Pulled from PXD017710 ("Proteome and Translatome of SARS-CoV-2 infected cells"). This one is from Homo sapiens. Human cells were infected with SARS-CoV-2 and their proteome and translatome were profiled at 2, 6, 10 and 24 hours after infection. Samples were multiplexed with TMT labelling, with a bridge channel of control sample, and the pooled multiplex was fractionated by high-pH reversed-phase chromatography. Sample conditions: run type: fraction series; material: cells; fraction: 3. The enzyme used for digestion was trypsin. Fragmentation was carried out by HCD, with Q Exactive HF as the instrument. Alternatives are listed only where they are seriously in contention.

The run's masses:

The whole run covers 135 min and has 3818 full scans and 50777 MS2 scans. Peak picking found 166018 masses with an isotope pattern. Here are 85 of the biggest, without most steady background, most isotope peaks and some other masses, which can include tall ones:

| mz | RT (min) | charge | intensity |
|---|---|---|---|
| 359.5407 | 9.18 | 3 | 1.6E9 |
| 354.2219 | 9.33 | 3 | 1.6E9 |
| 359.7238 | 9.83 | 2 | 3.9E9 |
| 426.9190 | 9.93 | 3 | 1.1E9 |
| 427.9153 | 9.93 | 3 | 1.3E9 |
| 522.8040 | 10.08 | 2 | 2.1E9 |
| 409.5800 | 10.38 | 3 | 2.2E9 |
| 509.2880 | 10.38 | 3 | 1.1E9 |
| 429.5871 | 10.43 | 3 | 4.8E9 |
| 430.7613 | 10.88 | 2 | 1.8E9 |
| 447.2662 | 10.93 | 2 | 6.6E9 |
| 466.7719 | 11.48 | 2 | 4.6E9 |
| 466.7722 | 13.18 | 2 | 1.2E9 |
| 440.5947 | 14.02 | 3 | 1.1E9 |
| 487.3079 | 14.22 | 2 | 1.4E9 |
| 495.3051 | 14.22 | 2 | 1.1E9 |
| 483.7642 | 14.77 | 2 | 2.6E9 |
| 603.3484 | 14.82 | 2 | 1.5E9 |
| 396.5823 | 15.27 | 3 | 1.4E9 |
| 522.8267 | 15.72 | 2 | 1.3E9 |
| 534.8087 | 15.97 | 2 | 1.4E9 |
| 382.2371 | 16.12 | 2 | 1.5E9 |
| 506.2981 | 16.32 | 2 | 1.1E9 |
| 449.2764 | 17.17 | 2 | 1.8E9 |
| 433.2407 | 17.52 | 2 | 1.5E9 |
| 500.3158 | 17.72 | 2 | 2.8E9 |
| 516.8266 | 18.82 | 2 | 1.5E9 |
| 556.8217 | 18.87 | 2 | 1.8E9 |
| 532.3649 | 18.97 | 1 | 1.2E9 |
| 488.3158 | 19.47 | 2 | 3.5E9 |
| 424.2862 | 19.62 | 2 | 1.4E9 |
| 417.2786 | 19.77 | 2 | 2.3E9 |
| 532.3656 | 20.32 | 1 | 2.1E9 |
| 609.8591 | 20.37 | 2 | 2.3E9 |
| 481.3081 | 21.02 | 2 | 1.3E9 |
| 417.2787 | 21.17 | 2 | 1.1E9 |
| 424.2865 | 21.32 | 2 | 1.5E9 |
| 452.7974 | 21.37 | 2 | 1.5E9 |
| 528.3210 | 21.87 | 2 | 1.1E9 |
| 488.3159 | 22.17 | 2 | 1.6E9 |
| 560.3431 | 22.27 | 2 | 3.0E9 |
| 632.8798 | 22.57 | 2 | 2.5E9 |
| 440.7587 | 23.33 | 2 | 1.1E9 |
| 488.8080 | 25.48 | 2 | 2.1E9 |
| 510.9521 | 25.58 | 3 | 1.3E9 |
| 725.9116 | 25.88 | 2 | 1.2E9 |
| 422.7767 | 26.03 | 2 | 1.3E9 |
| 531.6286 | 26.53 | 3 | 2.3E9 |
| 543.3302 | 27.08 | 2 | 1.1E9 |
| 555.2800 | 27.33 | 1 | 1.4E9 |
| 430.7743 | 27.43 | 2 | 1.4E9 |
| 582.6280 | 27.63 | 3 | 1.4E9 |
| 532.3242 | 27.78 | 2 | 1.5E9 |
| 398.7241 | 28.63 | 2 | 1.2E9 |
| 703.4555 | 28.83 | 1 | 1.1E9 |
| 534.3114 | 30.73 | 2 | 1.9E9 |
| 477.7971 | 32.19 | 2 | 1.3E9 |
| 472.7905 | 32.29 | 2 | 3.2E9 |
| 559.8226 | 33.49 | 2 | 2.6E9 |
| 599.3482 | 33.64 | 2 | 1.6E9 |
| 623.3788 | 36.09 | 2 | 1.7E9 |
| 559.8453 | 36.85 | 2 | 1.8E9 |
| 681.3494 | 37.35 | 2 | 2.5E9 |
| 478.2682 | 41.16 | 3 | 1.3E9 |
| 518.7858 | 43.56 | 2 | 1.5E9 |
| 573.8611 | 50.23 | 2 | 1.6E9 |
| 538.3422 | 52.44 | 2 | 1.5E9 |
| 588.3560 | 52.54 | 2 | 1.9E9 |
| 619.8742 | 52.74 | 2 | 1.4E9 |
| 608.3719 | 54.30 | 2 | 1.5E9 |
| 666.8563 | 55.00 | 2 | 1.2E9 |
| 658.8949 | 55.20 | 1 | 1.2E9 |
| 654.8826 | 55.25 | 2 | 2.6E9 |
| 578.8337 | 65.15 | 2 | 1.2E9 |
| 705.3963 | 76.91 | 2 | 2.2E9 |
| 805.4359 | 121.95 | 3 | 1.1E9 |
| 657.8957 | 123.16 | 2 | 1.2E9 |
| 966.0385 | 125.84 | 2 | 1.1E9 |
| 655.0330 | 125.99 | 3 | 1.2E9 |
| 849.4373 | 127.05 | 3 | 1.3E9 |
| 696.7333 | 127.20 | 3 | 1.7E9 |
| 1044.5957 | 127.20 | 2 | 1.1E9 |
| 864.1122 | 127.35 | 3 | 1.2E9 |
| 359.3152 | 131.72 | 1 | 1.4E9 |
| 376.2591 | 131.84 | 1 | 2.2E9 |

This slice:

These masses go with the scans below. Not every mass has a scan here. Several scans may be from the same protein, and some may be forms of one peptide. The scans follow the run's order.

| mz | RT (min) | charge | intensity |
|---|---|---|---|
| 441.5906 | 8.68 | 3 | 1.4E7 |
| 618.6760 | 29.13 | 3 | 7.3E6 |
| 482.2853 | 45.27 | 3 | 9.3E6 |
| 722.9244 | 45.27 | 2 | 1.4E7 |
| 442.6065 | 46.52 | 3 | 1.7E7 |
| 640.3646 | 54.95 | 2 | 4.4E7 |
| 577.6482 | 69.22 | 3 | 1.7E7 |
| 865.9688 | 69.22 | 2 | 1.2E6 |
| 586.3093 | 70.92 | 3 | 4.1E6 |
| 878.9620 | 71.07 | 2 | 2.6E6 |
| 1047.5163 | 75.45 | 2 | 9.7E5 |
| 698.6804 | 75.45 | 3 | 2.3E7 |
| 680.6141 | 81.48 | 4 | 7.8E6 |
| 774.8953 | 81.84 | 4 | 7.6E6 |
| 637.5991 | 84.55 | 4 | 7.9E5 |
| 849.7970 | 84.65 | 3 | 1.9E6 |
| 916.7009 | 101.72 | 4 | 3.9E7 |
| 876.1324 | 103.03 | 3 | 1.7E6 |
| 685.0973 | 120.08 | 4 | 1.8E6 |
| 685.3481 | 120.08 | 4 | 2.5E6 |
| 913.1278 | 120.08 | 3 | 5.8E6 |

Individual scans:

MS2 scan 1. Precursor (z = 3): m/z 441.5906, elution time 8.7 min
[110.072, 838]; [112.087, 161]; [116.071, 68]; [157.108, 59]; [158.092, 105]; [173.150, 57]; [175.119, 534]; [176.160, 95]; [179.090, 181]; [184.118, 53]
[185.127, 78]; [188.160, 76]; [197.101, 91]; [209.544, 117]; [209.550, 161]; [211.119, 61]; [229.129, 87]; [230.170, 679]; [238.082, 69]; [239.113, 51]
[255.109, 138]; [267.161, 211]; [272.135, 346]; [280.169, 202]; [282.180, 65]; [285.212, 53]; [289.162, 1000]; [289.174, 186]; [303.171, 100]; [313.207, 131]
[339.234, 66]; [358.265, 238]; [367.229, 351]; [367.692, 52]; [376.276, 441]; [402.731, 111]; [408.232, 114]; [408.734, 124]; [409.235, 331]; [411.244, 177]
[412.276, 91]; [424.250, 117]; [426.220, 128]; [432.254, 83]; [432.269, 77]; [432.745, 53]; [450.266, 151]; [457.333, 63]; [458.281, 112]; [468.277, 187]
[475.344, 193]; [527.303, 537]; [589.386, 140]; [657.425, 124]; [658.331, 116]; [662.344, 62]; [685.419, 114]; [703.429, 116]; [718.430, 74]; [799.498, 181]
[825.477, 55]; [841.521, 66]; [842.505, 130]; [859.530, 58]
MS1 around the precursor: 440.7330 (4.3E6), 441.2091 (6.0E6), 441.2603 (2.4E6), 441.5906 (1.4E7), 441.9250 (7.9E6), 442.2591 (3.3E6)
Match: [TMT6plex]-HTHENVK[TMT6plex] (99%)
From: Cordon-bleu protein-like 1 (COBLL1, Q53SF7)
Fragment assignments:
- immonium H, 110.072
- b1^2, 184.118
- intact tag, 230.170
- b3^2, 303.171
- a1, 339.234
- y1-18, 358.265
- b1, 367.229
- b4^2, 367.692
- y1, 376.276
- b2-18, 450.266
- y2-18, 457.333
- b2, 468.277
- y2, 475.344
- y3, 589.386
- y4, 718.430

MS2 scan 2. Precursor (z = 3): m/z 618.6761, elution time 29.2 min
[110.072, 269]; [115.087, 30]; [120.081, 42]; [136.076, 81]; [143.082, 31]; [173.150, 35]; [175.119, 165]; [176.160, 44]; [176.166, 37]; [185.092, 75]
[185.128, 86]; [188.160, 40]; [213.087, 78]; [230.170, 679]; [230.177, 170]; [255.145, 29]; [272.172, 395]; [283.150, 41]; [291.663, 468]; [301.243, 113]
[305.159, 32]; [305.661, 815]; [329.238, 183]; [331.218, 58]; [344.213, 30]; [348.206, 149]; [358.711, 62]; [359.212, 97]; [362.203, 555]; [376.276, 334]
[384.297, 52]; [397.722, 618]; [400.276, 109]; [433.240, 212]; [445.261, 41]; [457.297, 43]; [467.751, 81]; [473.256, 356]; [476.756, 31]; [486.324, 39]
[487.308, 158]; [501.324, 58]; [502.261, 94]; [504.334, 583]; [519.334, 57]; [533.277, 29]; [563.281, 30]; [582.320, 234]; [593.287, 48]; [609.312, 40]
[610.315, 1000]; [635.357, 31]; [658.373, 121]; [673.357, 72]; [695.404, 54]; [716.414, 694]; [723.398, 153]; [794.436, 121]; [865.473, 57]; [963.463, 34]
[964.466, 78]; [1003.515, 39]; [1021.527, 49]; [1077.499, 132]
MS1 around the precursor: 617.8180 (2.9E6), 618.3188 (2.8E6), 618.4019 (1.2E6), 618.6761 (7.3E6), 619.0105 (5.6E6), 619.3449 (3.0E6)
Match: [TMT6plex]-ENHLAASSVPDQK[TMT6plex] (99%)
From: Cordon-bleu protein-like 1 (COBLL1, Q53SF7)
Fragment assignments:
- immonium H, 110.072
- AA-28 internal, 115.087
- AA internal, 143.082
- PD-28 internal, 185.092
- LA internal, 185.128
- PD internal, 213.087
- intact tag, 230.170
- b3^2, 305.661
- a1, 331.218
- y4^2, 358.711
- b1, 359.212
- b4^2, 362.203
- y1, 376.276
- b5^2, 397.722
- b6^2, 433.240
- a2, 445.261
- b7-18^2, 467.751
- b2, 473.256
- b7^2, 476.756
- y2-18, 486.324
- y2-17, 487.308
- y2, 504.334
- a3, 582.320
- b3-17, 593.287
- b3, 610.315
- a4, 695.404
- y4, 716.414
- b4, 723.398
- b5, 794.436
- b6, 865.473
- b8-18, 1021.527

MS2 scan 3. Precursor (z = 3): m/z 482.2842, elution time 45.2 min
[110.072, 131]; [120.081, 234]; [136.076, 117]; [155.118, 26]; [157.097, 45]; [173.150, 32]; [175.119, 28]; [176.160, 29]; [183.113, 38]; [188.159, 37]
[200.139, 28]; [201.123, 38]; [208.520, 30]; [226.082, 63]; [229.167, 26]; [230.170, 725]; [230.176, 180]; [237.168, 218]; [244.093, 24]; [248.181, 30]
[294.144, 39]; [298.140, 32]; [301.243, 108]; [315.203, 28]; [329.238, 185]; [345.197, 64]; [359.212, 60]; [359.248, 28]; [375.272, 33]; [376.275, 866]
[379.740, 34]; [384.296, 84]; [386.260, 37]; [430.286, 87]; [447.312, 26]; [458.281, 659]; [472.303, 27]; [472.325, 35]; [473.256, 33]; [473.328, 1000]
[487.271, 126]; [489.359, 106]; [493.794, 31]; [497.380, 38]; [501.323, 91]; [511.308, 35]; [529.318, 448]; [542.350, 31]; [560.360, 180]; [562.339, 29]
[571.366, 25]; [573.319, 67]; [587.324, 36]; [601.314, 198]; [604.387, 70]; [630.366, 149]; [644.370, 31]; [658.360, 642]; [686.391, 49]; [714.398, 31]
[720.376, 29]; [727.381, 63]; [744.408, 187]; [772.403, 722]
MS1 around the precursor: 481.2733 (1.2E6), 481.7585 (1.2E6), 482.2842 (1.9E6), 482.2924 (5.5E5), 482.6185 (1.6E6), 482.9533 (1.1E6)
Match: [TMT6plex]-VEAENISPK[TMT6plex] (99%)
From: Cordon-bleu protein-like 1 (COBLL1, Q53SF7)
Fragment assignments:
- IS-18 internal, 183.113
- IS internal, 201.123
- EN-18 internal, 226.082
- intact tag, 230.170
- y2^2, 237.168
- EN internal, 244.093
- a1, 301.243
- b1, 329.238
- y1-17, 359.248
- y1, 376.275
- a2, 430.286
- b2, 458.281
- y2, 473.328
- a3, 501.323
- b3-18, 511.308
- b3, 529.318
- y3-18, 542.350
- y3, 560.360
- a4, 630.366
- b4, 658.360
- a5, 744.408
- b5, 772.403

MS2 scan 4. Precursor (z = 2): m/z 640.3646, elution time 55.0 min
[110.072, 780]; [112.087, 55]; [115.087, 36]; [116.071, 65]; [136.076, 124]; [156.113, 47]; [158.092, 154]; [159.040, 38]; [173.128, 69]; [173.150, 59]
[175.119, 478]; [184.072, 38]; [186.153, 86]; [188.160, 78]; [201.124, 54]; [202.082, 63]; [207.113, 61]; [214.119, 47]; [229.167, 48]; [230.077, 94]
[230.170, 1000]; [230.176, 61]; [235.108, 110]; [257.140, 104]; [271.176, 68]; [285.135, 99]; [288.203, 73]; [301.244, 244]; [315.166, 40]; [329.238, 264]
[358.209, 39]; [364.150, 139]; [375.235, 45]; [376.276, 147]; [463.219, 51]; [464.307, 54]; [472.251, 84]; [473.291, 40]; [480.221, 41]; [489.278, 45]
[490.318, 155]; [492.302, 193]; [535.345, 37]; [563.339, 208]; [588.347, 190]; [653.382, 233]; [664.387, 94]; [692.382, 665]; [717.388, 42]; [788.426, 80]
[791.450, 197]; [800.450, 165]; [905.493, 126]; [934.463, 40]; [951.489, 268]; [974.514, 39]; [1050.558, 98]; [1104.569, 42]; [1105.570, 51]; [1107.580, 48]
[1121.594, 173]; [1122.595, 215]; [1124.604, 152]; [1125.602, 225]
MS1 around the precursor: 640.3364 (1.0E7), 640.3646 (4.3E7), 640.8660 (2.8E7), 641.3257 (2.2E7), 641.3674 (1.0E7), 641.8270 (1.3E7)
Match: [TMT6plex]-VYAEVNSLR (99%)
From: Casein kinase II subunit alpha' (CSNK2A2, P19784)
Fragment assignments:
- immonium R-17, 112.087
- immonium Y, 136.076
- y1-17, 158.092
- SL-28 internal, 173.128
- y1, 175.119
- NS-18 internal, 184.072
- SL internal, 201.124
- NS internal, 202.082
- YA-28 internal, 207.113
- VN internal, 214.119
- intact tag, 230.170
- YA internal, 235.108
- y2-17, 271.176
- y2, 288.203
- a1, 301.244
- NSL internal, 315.166
- b1, 329.238
- y3-17, 358.209
- YAE internal, 364.150
- y3, 375.235
- YAEV internal, 463.219
- a2, 464.307
- y4-17, 472.251
- y4, 489.278
- b2, 492.302
- a3, 535.345
- b3, 563.339
- y5, 588.347
- a4, 664.387
- b4, 692.382
- y6, 717.388
- y7, 788.426
- b5, 791.450
- b6, 905.493
- y8-17, 934.463
- y8, 951.489
- b7-18, 974.514

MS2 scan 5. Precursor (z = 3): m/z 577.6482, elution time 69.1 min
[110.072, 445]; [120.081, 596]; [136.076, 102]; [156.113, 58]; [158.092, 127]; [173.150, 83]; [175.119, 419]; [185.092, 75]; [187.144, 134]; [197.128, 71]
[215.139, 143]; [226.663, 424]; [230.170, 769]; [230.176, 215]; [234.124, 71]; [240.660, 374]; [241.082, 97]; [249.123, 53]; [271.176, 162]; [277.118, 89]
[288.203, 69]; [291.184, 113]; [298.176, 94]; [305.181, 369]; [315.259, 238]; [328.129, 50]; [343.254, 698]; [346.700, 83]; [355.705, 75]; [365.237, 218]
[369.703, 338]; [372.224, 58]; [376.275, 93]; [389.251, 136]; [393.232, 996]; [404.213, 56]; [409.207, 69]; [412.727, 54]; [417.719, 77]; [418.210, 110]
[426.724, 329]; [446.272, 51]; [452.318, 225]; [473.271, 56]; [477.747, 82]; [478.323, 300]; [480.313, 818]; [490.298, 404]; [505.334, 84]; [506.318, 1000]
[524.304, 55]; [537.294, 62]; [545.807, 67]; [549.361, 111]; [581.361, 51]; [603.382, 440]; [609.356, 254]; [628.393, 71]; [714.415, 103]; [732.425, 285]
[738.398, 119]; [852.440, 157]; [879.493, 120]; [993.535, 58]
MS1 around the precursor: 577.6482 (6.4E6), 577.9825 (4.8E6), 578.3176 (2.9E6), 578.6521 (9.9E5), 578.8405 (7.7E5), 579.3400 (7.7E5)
Match: [TMT6plex]-LHEENFEITTLR (99%)
From: CCA tRNA nucleotidyltransferase 1, mitochondrial (TRNT1, Q96Q11)
Fragment assignments:
- immonium H, 110.072
- immonium F, 120.081
- y1-17, 158.092
- y1, 175.119
- IT-28 internal, 187.144
- IT-18 internal, 197.128
- IT internal, 215.139
- intact tag, 230.170
- b2^2, 240.660
- FE-28 internal, 249.123
- y2-17, 271.176
- FE internal, 277.118
- y2, 288.203
- b3^2, 305.181
- a1, 315.259
- b1, 343.254
- b4^2, 369.703
- y3-17, 372.224
- y3, 389.251
- b5-18^2, 417.719
- b5-17^2, 418.210
- b5^2, 426.724
- a2, 452.318
- y4-17, 473.271
- b2, 480.313
- y4, 490.298
- a3, 581.361
- y5, 603.382
- b3, 609.356
- y6-18, 714.415
- y6, 732.425
- b4, 738.398
- b5, 852.440
- y7, 879.493
- y8, 993.535

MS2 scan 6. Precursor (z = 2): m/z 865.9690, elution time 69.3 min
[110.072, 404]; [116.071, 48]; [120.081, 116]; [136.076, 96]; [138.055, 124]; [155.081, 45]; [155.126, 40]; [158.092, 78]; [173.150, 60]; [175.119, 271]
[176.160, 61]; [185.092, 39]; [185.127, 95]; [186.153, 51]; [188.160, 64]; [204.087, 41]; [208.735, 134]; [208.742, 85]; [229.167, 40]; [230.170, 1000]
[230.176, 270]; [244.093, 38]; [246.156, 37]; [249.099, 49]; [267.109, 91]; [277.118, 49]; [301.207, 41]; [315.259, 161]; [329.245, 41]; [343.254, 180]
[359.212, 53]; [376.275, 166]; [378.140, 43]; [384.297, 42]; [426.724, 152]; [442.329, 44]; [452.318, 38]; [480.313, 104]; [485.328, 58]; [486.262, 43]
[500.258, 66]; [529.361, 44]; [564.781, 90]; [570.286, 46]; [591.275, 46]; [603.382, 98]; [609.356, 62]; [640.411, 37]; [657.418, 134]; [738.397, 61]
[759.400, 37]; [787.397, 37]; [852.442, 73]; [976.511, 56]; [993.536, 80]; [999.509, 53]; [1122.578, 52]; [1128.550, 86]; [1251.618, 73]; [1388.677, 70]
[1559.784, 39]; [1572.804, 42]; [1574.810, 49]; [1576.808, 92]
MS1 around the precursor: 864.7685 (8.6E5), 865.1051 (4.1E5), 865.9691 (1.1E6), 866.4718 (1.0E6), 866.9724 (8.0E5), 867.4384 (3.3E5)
Same neutral mass as scan 5, at another charge and at about the same time. Recurring here: that scan's b1, b2, b3, b4, b5, y1, y5 and y8.
Match: [TMT6plex]-LHEENFEITTLR (99%)
From: CCA tRNA nucleotidyltransferase 1, mitochondrial (TRNT1, Q96Q11)
Fragment assignments:
- immonium H, 110.072
- immonium F, 120.081
- y1-17, 158.092
- y1, 175.119
- intact tag, 230.170
- a1, 315.259
- b1, 343.254
- a2, 452.318
- b2, 480.313
- b6^2, 500.258
- b7^2, 564.781
- y5, 603.382
- b3, 609.356
- b4, 738.397
- b5, 852.442
- y8-17, 976.511
- y8, 993.536
- b6, 999.509
- y9, 1122.578
- b7, 1128.550
- y10, 1251.618
- y11, 1388.677

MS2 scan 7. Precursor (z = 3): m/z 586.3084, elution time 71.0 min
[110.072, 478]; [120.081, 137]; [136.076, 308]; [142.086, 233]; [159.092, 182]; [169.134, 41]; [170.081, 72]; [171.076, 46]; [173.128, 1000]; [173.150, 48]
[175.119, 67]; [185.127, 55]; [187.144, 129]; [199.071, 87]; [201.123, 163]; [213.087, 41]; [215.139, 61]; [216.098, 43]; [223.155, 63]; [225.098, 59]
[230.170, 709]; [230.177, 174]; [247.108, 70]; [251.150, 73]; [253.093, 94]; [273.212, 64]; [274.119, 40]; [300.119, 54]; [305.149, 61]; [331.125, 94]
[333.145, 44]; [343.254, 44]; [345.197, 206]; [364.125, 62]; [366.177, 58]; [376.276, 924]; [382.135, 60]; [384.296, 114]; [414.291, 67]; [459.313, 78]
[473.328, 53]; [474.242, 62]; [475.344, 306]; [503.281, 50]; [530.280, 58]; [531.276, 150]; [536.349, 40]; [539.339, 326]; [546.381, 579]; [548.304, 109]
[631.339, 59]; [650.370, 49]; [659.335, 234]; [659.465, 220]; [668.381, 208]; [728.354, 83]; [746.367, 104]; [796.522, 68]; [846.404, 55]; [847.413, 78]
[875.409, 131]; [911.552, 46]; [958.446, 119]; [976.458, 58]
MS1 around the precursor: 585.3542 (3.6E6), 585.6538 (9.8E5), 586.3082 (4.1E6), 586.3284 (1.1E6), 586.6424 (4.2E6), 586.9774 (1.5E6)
Match: [TMT6plex]-DWQSETIEYK[TMT6plex] (99%)
From: Cordon-bleu protein-like 1 (COBLL1, Q53SF7)
Fragment assignments:
- immonium Y, 136.076
- immonium W, 159.092
- intact tag, 230.170
- b1, 345.197
- y1, 376.276
- a2, 503.281
- b2, 531.276
- y2, 539.339
- a3, 631.339
- y3-18, 650.370
- b3, 659.335
- y3, 668.381
- b4-18, 728.354
- b4, 746.367
- a5, 847.413
- b5, 875.409
- b6-18, 958.446
- b6, 976.458

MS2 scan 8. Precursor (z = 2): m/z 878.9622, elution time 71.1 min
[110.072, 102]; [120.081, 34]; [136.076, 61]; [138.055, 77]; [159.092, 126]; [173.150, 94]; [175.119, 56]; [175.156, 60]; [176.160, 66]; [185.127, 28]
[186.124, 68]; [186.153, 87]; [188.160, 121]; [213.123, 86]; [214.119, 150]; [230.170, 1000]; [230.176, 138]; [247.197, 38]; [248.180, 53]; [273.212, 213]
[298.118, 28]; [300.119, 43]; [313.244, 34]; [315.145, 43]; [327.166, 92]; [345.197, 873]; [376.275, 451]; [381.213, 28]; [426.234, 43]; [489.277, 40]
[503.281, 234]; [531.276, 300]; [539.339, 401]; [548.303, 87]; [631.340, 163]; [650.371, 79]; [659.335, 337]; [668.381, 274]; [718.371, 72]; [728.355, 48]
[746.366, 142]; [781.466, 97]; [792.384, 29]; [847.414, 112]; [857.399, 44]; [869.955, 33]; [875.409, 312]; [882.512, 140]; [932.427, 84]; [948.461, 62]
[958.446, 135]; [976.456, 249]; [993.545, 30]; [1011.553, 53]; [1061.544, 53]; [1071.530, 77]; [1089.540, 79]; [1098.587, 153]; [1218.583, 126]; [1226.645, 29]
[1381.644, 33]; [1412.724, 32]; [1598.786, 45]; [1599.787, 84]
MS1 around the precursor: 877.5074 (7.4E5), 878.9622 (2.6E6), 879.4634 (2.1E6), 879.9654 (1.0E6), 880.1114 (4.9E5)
Same neutral mass as scan 7, at another charge and at about the same time. Shared peaks include that scan's b2, b3, b4, b5, b6, y1, y2 and y3.
Match: [TMT6plex]-DWQSETIEYK[TMT6plex] (99%)
From: Cordon-bleu protein-like 1 (COBLL1, Q53SF7)
Fragment assignments:
- immonium Y, 136.076
- immonium W, 159.092
- intact tag, 230.170
- WQ internal, 315.145
- b1, 345.197
- y1, 376.275
- a2, 503.281
- b2, 531.276
- y2, 539.339
- a3, 631.340
- y3-18, 650.371
- b3, 659.335
- y3, 668.381
- a4, 718.371
- b4-18, 728.355
- b4, 746.366
- y4, 781.466
- a5, 847.414
- b5-18, 857.399
- precursor-18^2, 869.955
- b5, 875.409
- y5, 882.512
- a6, 948.461
- b6-18, 958.446
- b6, 976.456
- y6-18, 993.545
- y6, 1011.553
- a7, 1061.544
- b7-18, 1071.530
- b7, 1089.540
- y7, 1098.587
- b8, 1218.583
- y8, 1226.645
- b9, 1381.644
- y9, 1412.724

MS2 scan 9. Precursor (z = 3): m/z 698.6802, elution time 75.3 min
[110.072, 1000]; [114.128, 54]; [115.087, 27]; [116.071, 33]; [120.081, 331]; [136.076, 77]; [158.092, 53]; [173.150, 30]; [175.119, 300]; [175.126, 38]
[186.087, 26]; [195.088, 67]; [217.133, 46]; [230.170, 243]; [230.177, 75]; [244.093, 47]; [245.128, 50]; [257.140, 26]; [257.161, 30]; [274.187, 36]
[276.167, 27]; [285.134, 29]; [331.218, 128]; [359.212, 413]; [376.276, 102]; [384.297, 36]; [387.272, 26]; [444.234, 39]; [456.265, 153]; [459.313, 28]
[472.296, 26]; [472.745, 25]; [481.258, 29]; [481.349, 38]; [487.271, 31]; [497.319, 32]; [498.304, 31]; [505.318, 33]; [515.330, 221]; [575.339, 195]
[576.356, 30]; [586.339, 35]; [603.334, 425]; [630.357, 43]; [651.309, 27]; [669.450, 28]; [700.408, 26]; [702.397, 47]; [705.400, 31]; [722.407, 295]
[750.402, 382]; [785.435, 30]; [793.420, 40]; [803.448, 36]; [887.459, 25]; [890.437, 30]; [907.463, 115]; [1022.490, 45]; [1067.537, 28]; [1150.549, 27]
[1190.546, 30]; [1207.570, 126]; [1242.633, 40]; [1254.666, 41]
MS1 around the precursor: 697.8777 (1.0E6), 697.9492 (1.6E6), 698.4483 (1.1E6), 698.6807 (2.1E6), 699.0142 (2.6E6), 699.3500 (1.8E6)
Match: [TMT6plex]-EPFFHGQDNYDQLVR (99%)
From: Casein kinase II subunit alpha' (CSNK2A2, P19784)
Fragment assignments:
- immonium H, 110.072
- immonium F, 120.081
- immonium Y, 136.076
- y1-17, 158.092
- y1, 175.119
- GQ internal, 186.087
- HG internal, 195.088
- PF-28 internal, 217.133
- intact tag, 230.170
- QD internal, 244.093
- PF internal, 245.128
- FH-28 internal, 257.140
- y2-17, 257.161
- y2, 274.187
- FH internal, 285.134
- a1, 331.218
- b1, 359.212
- y3, 387.272
- b5^2, 444.234
- b2, 456.265
- b6^2, 472.745
- y4-18, 497.319
- y4-17, 498.304
- y4, 515.330
- a3, 575.339
- b3, 603.334
- y5, 630.357
- b9^2, 651.309
- a4, 722.407
- b4, 750.402
- y6, 793.420
- b5, 887.459
- y7-17, 890.437
- y7, 907.463
- y8, 1022.490
- y9, 1150.549
- y10-17, 1190.546
- y10, 1207.570

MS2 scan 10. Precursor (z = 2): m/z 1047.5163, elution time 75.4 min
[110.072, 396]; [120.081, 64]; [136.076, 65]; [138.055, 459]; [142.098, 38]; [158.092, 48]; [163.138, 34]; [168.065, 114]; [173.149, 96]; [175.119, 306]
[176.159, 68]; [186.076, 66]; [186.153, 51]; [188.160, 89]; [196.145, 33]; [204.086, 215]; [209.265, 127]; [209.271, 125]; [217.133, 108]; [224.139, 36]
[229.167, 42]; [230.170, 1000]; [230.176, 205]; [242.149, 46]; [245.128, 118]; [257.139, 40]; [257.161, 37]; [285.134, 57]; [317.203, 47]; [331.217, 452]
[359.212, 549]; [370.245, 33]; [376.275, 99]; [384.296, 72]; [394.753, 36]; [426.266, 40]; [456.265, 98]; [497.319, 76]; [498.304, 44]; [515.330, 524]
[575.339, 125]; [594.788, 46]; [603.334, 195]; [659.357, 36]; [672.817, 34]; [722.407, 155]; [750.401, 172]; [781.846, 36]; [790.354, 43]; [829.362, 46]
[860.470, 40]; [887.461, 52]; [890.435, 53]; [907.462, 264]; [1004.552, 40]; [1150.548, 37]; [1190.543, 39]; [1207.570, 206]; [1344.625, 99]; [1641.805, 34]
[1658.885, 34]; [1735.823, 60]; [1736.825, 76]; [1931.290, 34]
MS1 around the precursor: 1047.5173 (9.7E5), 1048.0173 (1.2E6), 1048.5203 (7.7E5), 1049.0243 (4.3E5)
The same neutral mass as scan 9, in a different charge state and at about the same time. The peaks in common include scan 9's b3, b4, b5, y1, y4, y7, y9 and y10.
Match: [TMT6plex]-EPFFHGQDNYDQLVR (99%)
From: Casein kinase II subunit alpha' (CSNK2A2, P19784)
Fragment assignments:
- immonium H, 110.072
- immonium F, 120.081
- immonium Y, 136.076
- y1-17, 158.092
- y1, 175.119
- PF-28 internal, 217.133
- intact tag, 230.170
- QL internal, 242.149
- PF internal, 245.128
- FH-28 internal, 257.139
- y2-17, 257.161
- FH internal, 285.134
- a1, 331.217
- b1, 359.212
- y3-17, 370.245
- b2, 456.265
- y4-18, 497.319
- y4-17, 498.304
- y4, 515.330
- a3, 575.339
- b3, 603.334
- y11^2, 672.817
- a4, 722.407
- b4, 750.401
- b11-17^2, 781.846
- b11^2, 790.354
- b5, 887.461
- y7-17, 890.435
- y7, 907.462
- y9, 1150.548
- y10-17, 1190.543
- y10, 1207.570
- y11, 1344.625
- y14, 1735.823
- y14 M+1, 1736.825

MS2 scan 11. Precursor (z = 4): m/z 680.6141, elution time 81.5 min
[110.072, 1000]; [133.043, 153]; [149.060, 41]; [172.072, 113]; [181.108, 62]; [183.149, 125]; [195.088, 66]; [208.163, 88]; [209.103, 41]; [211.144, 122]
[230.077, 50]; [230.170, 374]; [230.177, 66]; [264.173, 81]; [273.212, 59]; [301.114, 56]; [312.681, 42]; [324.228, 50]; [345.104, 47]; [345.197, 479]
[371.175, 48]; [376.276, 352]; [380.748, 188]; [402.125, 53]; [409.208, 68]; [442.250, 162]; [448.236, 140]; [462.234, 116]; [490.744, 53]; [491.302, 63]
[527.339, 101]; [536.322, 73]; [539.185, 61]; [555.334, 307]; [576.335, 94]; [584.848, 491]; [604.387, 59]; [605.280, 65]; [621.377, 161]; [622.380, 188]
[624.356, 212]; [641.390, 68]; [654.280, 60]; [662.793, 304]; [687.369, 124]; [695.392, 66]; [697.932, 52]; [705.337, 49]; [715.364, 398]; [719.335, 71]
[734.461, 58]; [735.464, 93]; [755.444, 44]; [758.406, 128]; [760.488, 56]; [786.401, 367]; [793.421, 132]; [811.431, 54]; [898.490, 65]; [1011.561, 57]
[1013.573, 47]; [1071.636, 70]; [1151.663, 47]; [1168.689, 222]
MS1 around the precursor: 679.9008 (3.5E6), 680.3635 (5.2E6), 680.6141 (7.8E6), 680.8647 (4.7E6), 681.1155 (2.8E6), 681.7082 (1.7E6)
Match: [TMT6plex]-DPIC[Carbamidomethyl]AHGNDDLLPPVDRIDK[TMT6plex] as its M+1 isotope (99%)
From: Cordon-bleu protein-like 1 (COBLL1, Q53SF7)
Fragment assignments:
- immonium H, 110.072
- immonium C(cam), 133.043
- GN internal, 172.072
- AH-28 internal, 181.108
- PI-28 internal, 183.149
- HG internal, 195.088
- AH internal, 209.103
- PI internal, 211.144
- ND internal, 230.077
- intact tag, 230.170
- LLP internal, 324.228
- NDD internal, 345.104
- b1, 345.197
- PIC[Carbamidomethyl] internal, 371.175
- y1, 376.276
- y4^2, 380.748
- GNDD internal, 402.125
- PPVD internal, 409.208
- b2, 442.250
- b6^2, 462.234
- b7^2, 490.744
- y2, 491.302
- a3, 527.339
- y7^2, 536.322
- b3, 555.334
- y8-17^2, 576.335
- y8^2, 584.848
- y3, 604.387
- b9^2, 605.280
- y9^2, 641.390
- b10-17^2, 654.280
- b10^2, 662.793
- a4, 687.369
- y10^2, 697.932
- b4, 715.364
- b11^2, 719.335
- y11^2, 755.444
- a5, 758.406
- y4, 760.488
- b5, 786.401
- y14^2, 898.490
- y7, 1071.636
- y8-17, 1151.663
- y8, 1168.689

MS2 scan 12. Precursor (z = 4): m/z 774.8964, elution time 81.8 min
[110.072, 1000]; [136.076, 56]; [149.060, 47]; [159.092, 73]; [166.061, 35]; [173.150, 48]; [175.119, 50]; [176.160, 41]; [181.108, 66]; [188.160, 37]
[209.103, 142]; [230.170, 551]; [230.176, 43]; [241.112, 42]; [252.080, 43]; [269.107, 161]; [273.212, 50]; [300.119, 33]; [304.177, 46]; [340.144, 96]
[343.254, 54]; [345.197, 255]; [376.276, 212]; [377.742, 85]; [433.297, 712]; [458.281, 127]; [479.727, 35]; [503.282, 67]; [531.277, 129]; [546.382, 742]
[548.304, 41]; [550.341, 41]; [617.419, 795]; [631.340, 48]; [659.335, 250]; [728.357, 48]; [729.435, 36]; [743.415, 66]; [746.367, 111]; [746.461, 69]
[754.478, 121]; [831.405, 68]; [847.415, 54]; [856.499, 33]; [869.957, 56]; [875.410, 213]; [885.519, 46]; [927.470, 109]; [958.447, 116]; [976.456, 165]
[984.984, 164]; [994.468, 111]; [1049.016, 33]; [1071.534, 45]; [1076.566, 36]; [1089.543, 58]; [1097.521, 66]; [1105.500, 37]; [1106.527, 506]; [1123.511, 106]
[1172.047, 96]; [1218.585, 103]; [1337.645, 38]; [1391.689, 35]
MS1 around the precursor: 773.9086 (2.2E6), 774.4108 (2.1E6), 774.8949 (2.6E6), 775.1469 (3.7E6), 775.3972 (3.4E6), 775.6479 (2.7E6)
Relative to scan 8, this peptide measures about 1339.65 Da heavier. Recurring here: that scan's b2, b3, b4, b5, b6, b7, b8 and y1.
Match: [TMT6plex]-DWQSETIEYK[TMT6plex]DDQDMHALGK[TMT6plex] (99%)
From: Cordon-bleu protein-like 1 (COBLL1, Q53SF7)
Fragment assignments:
- immonium H, 110.072
- immonium Y, 136.076
- immonium W, 159.092
- HA-28 internal, 181.108
- HA internal, 209.103
- intact tag, 230.170
- MH-28 internal, 241.112
- MH internal, 269.107
- MHA internal, 340.144
- b1, 345.197
- y1, 376.276
- y5^2, 377.742
- y2, 433.297
- a2, 503.282
- b2, 531.277
- y3, 546.382
- y4, 617.419
- a3, 631.340
- b3, 659.335
- b4-18, 728.357
- b4, 746.367
- y5, 754.478
- a5, 847.415
- b10^2, 869.957
- b5, 875.410
- y6, 885.519
- b11^2, 927.470
- b6-18, 958.447
- b6, 976.456
- b12^2, 984.984
- b13^2, 1049.016
- b7-18, 1071.534
- b7, 1089.543
- b14-18^2, 1097.521
- b14^2, 1106.527
- b15^2, 1172.047
- b8, 1218.585

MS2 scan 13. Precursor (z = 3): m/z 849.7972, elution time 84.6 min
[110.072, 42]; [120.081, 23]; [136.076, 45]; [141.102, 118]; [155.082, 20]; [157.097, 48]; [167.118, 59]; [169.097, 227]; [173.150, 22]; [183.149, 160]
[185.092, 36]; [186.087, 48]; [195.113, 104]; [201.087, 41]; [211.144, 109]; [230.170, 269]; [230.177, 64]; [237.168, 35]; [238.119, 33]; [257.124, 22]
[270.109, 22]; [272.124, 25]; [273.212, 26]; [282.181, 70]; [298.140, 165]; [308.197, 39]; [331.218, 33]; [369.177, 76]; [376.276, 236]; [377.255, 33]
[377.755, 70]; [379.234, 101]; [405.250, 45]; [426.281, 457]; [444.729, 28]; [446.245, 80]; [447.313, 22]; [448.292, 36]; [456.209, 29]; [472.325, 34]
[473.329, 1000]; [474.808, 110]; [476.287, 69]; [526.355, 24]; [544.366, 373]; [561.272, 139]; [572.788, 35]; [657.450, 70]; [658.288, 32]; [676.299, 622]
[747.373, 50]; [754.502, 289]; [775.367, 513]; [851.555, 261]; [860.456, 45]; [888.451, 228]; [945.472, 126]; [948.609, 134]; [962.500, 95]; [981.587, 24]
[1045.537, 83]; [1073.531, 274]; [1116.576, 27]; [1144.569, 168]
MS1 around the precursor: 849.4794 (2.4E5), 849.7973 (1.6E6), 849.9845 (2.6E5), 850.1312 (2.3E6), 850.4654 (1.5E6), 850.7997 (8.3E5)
Match: [TMT6plex]-TDDDVIGQAPAEASPPPIAPK[TMT6plex] (99%)
From: Cordon-bleu protein-like 1 (COBLL1, Q53SF7)
Fragment assignments:
- AP-28 internal, 141.102
- SP-28 internal, 157.097
- PP-28 internal, 167.118
- AP internal, 169.097
- PI-28 internal, 183.149
- SP internal, 185.092
- GQ internal, 186.087
- PP internal, 195.113
- AE internal, 201.087
- PI internal, 211.144
- intact tag, 230.170
- y2^2, 237.168
- GQA internal, 257.124
- AEA internal, 272.124
- PIA internal, 282.181
- PAE internal, 298.140
- PPI internal, 308.197
- b1, 331.218
- APAE internal, 369.177
- y1, 376.276
- y5^2, 377.755
- PPIA internal, 379.234
- PPPI internal, 405.250
- y6^2, 426.281
- b2, 446.245
- PAEAS internal, 456.209
- y2, 473.329
- y7^2, 474.808
- PPPIA internal, 476.287
- y3-18, 526.355
- y3, 544.366
- b3, 561.272
- y4, 657.450
- b4-18, 658.288
- b4, 676.299
- a5, 747.373
- y5, 754.502
- b5, 775.367
- y6, 851.555
- a6, 860.456
- b6, 888.451
- b7, 945.472
- y7, 948.609
- a8, 1045.537
- b8, 1073.531
- a9, 1116.576
- b9, 1144.569

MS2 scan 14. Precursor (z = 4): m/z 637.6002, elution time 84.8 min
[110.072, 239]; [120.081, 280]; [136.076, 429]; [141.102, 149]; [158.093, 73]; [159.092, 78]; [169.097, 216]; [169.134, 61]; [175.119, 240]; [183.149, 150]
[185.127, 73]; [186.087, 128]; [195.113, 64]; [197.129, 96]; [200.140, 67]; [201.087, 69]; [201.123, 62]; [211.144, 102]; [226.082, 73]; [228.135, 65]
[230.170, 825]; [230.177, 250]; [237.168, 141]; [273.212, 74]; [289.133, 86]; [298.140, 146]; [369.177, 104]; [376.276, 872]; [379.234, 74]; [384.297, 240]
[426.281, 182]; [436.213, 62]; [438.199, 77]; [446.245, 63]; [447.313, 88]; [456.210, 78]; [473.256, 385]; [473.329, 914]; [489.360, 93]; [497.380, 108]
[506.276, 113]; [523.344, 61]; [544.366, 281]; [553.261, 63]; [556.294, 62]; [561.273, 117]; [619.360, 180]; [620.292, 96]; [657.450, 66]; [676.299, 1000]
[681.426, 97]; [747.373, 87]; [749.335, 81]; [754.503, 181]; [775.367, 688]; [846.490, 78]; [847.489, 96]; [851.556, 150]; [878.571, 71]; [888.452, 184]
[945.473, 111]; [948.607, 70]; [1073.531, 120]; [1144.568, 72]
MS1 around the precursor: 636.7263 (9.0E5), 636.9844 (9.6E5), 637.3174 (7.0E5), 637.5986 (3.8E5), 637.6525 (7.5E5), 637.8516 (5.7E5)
Same neutral mass as scan 13, in a different charge state and at about the same time. Shared peaks include that scan's y2, y2^2, y3, y4, y5, y6, y6^2 and y7.
Match: [TMT6plex]-TDDDVIGQAPAEASPPPIAPK[TMT6plex] (99%)
From: Cordon-bleu protein-like 1 (COBLL1, Q53SF7)
Fragment assignments:
- AP-28 internal, 141.102
- GQ-28 internal, 158.093
- AP internal, 169.097
- PI-28 internal, 183.149
- IA internal, 185.127
- GQ internal, 186.087
- PP internal, 195.113
- AE internal, 201.087
- PI internal, 211.144
- intact tag, 230.170
- y2^2, 237.168
- PAE internal, 298.140
- APAE internal, 369.177
- y1, 376.276
- PPIA internal, 379.234
- y6^2, 426.281
- b2, 446.245
- PAEAS internal, 456.210
- y2, 473.329
- y3, 544.366
- PAEASP internal, 553.261
- b3, 561.273
- y4, 657.450
- b4, 676.299
- a5, 747.373
- y5, 754.503
- b5, 775.367
- y6, 851.556
- b6, 888.452
- b7, 945.473
- y7, 948.607
- b8, 1073.531
- b9, 1144.568

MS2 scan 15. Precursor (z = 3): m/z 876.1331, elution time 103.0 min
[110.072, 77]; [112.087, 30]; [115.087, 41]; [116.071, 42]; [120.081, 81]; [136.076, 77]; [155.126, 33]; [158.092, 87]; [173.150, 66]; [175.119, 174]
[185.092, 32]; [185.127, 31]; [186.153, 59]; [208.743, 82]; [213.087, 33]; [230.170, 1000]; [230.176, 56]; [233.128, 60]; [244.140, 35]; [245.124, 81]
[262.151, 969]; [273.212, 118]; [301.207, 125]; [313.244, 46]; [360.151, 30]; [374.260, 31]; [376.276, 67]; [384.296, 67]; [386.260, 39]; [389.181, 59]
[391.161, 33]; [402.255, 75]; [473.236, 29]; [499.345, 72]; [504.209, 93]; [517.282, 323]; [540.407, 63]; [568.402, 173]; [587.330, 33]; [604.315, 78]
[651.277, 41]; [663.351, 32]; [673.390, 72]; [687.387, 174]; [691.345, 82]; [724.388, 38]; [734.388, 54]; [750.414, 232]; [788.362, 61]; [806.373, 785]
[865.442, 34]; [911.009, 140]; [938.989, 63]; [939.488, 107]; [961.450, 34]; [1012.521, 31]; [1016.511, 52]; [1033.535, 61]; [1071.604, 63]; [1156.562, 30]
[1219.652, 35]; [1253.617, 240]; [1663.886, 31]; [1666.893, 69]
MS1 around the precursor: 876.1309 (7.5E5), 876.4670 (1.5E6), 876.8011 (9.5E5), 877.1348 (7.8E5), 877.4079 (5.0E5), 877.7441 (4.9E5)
Match: [TMT6plex]-ATDSSDPLK[TMT6plex]PYQDFIIDSR (99%)
From: CCA tRNA nucleotidyltransferase 1, mitochondrial (TRNT1, Q96Q11)
Fragment assignments:
- immonium R-17, 112.087
- immonium F, 120.081
- immonium Y, 136.076
- y1-17, 158.092
- y1, 175.119
- DP-28 internal, 185.092
- DP internal, 213.087
- intact tag, 230.170
- y2-18, 244.140
- y2-17, 245.124
- y2, 262.151
- a1, 273.212
- b1, 301.207
- y3-17, 360.151
- a2, 374.260
- PYQ internal, 389.181
- QDF internal, 391.161
- b2, 402.255
- y4-17, 473.236
- PYQD internal, 504.209
- b3, 517.282
- PLK[TMT6plex] internal, 568.402
- b4, 604.315
- PYQDF internal, 651.277
- a5, 663.351
- b9^2, 687.387
- b5, 691.345
- y6, 750.414
- b6-18, 788.362
- b6, 806.373
- y7, 865.442
- y13^2, 911.009
- b13^2, 938.989
- b13^2 M+1, 939.488
- b14^2, 1012.521
- b8, 1016.511
- y9, 1156.562
- y10, 1253.617

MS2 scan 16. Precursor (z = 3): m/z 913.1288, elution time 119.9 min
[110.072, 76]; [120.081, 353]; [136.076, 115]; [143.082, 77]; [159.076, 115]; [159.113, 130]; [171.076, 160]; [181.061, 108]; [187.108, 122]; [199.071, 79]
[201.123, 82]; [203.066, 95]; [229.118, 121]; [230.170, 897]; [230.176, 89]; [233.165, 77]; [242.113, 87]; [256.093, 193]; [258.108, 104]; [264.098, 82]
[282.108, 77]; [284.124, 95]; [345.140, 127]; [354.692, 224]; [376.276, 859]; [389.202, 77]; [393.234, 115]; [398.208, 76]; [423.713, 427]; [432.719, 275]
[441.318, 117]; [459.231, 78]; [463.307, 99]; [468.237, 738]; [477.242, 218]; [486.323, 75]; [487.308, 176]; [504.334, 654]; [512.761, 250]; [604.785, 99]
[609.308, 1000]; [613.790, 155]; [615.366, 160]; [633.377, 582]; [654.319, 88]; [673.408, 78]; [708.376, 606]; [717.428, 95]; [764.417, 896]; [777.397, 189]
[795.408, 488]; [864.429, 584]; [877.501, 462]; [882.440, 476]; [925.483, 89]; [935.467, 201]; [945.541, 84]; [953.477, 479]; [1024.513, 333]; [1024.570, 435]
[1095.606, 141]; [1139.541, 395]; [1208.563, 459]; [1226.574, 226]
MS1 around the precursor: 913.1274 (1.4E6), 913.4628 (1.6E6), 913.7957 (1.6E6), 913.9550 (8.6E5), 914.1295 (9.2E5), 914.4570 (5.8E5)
Match: [TMT6plex]-YTDVSSAADSVESTAFIMEQK[TMT6plex] (99%)
From: Cordon-bleu protein-like 1 (COBLL1, Q53SF7)
Fragment assignments:
- immonium F, 120.081
- immonium Y, 136.076
- AA internal, 143.082
- SA internal, 159.076
- VS-28 internal, 159.113
- VS internal, 187.108
- VE-28 internal, 201.123
- DS internal, 203.066
- VE internal, 229.118
- intact tag, 230.170
- EQ internal, 258.108
- SAAD internal, 345.140
- y1, 376.276
- b1, 393.234
- y2-18, 486.323
- y2-17, 487.308
- y2, 504.334
- b3, 609.308
- y3-18, 615.366
- y3, 633.377
- b4, 708.376
- y4, 764.417
- b5-18, 777.397
- b5, 795.408
- b6-18, 864.429
- y5, 877.501
- b6, 882.440
- a7, 925.483
- b7-18, 935.467
- b7, 953.477
- b8, 1024.513
- y6, 1024.570
- y7, 1095.606
- b9, 1139.541
- b10-18, 1208.563
- b10, 1226.574

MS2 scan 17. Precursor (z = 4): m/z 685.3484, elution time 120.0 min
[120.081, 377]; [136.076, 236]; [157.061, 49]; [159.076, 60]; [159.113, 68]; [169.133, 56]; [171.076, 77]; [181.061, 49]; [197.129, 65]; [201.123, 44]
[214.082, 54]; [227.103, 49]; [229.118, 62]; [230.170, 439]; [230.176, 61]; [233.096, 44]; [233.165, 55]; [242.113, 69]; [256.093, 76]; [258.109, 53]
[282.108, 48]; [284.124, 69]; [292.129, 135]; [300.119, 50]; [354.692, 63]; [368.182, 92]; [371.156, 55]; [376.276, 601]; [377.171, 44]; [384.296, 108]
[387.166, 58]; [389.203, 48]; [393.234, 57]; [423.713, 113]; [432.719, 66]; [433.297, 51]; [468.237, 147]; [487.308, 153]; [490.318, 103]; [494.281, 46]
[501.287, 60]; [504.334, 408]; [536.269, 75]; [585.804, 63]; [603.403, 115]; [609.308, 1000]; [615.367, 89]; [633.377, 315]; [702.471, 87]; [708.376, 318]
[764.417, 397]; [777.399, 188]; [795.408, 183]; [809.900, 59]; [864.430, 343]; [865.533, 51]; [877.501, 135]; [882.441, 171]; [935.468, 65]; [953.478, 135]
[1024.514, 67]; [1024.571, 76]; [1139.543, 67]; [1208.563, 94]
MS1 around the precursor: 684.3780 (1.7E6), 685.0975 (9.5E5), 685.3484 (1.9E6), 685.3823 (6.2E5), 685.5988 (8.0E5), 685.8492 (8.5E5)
Match: [TMT6plex]-YTDVSSAADSVESTAFIMEQK[TMT6plex] as its M+1 isotope (99%)
From: Cordon-bleu protein-like 1 (COBLL1, Q53SF7)
Fragment assignments:
- immonium F, 120.081
- immonium Y, 136.076
- SA internal, 159.076
- VE-28 internal, 201.123
- VE internal, 229.118
- intact tag, 230.170
- EQ internal, 258.109
- y1, 376.276
- b1, 393.234
- y2-17, 487.308
- b2, 494.281
- y2, 504.334
- b3, 609.308
- y3-18, 615.367
- y3, 633.377
- b4, 708.376
- y4, 764.417
- b5-18, 777.399
- b5, 795.408
- b6-18, 864.430
- y5, 877.501
- b6, 882.441
- b7-18, 935.468
- b7, 953.478
- b8, 1024.514
- y6, 1024.571
- b9, 1139.543
- b10-18, 1208.563

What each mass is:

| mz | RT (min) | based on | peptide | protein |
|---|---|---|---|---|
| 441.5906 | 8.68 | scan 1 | [TMT6plex]-HTHENVK[TMT6plex] | COBLL1 |
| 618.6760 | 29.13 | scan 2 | [TMT6plex]-ENHLAASSVPDQK[TMT6plex] | COBLL1 |
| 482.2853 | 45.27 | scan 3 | [TMT6plex]-VEAENISPK[TMT6plex] | COBLL1 |
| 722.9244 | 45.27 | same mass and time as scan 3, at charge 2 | [TMT6plex]-VEAENISPK[TMT6plex] | COBLL1 |
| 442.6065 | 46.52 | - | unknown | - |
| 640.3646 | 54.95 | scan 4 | [TMT6plex]-VYAEVNSLR | CSNK2A2 |
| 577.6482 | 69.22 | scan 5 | [TMT6plex]-LHEENFEITTLR | TRNT1 |
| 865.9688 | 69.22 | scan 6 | [TMT6plex]-LHEENFEITTLR | TRNT1 |
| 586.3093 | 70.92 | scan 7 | [TMT6plex]-DWQSETIEYK[TMT6plex] | COBLL1 |
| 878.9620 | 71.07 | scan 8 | [TMT6plex]-DWQSETIEYK[TMT6plex] | COBLL1 |
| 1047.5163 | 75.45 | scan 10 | [TMT6plex]-EPFFHGQDNYDQLVR | CSNK2A2 |
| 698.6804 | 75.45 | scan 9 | [TMT6plex]-EPFFHGQDNYDQLVR | CSNK2A2 |
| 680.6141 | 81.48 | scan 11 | [TMT6plex]-DPIC[Carbamidomethyl]AHGNDDLLPPVDRIDK[TMT6plex] as its M+1 isotope | COBLL1 |
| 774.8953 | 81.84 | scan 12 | [TMT6plex]-DWQSETIEYK[TMT6plex]DDQDMHALGK[TMT6plex] | COBLL1 |
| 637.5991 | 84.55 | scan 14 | [TMT6plex]-TDDDVIGQAPAEASPPPIAPK[TMT6plex] | COBLL1 |
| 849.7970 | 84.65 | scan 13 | [TMT6plex]-TDDDVIGQAPAEASPPPIAPK[TMT6plex] | COBLL1 |
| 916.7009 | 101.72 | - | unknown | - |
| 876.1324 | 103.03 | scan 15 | [TMT6plex]-ATDSSDPLK[TMT6plex]PYQDFIIDSR | TRNT1 |
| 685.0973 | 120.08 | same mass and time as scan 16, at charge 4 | [TMT6plex]-YTDVSSAADSVESTAFIMEQK[TMT6plex] | COBLL1 |
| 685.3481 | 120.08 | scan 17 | [TMT6plex]-YTDVSSAADSVESTAFIMEQK[TMT6plex] as its M+1 isotope | COBLL1 |
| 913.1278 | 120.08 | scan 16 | [TMT6plex]-YTDVSSAADSVESTAFIMEQK[TMT6plex] | COBLL1 |

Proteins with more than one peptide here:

- Scans 1, 2, 3, 7, 8, 11, 12, 13, 14, 16 and 17: 8 peptides of Cordon-bleu protein-like 1 (COBLL1, Q53SF7). These scans cover residues 30-50, 432-440, 578-590, 675-694, 747-766, 768-774 and 934-954 of its 1128 residues.
- Scans 4, 9 and 10: 2 peptides of Casein kinase II subunit alpha' (CSNK2A2, P19784). These scans cover residues 12-20 and 231-245 of its 350 residues.
- Scans 5, 6 and 15: 2 peptides of CCA tRNA nucleotidyltransferase 1, mitochondrial (TRNT1, Q96Q11). These scans cover residues 115-126 and 336-354 of its 434 residues.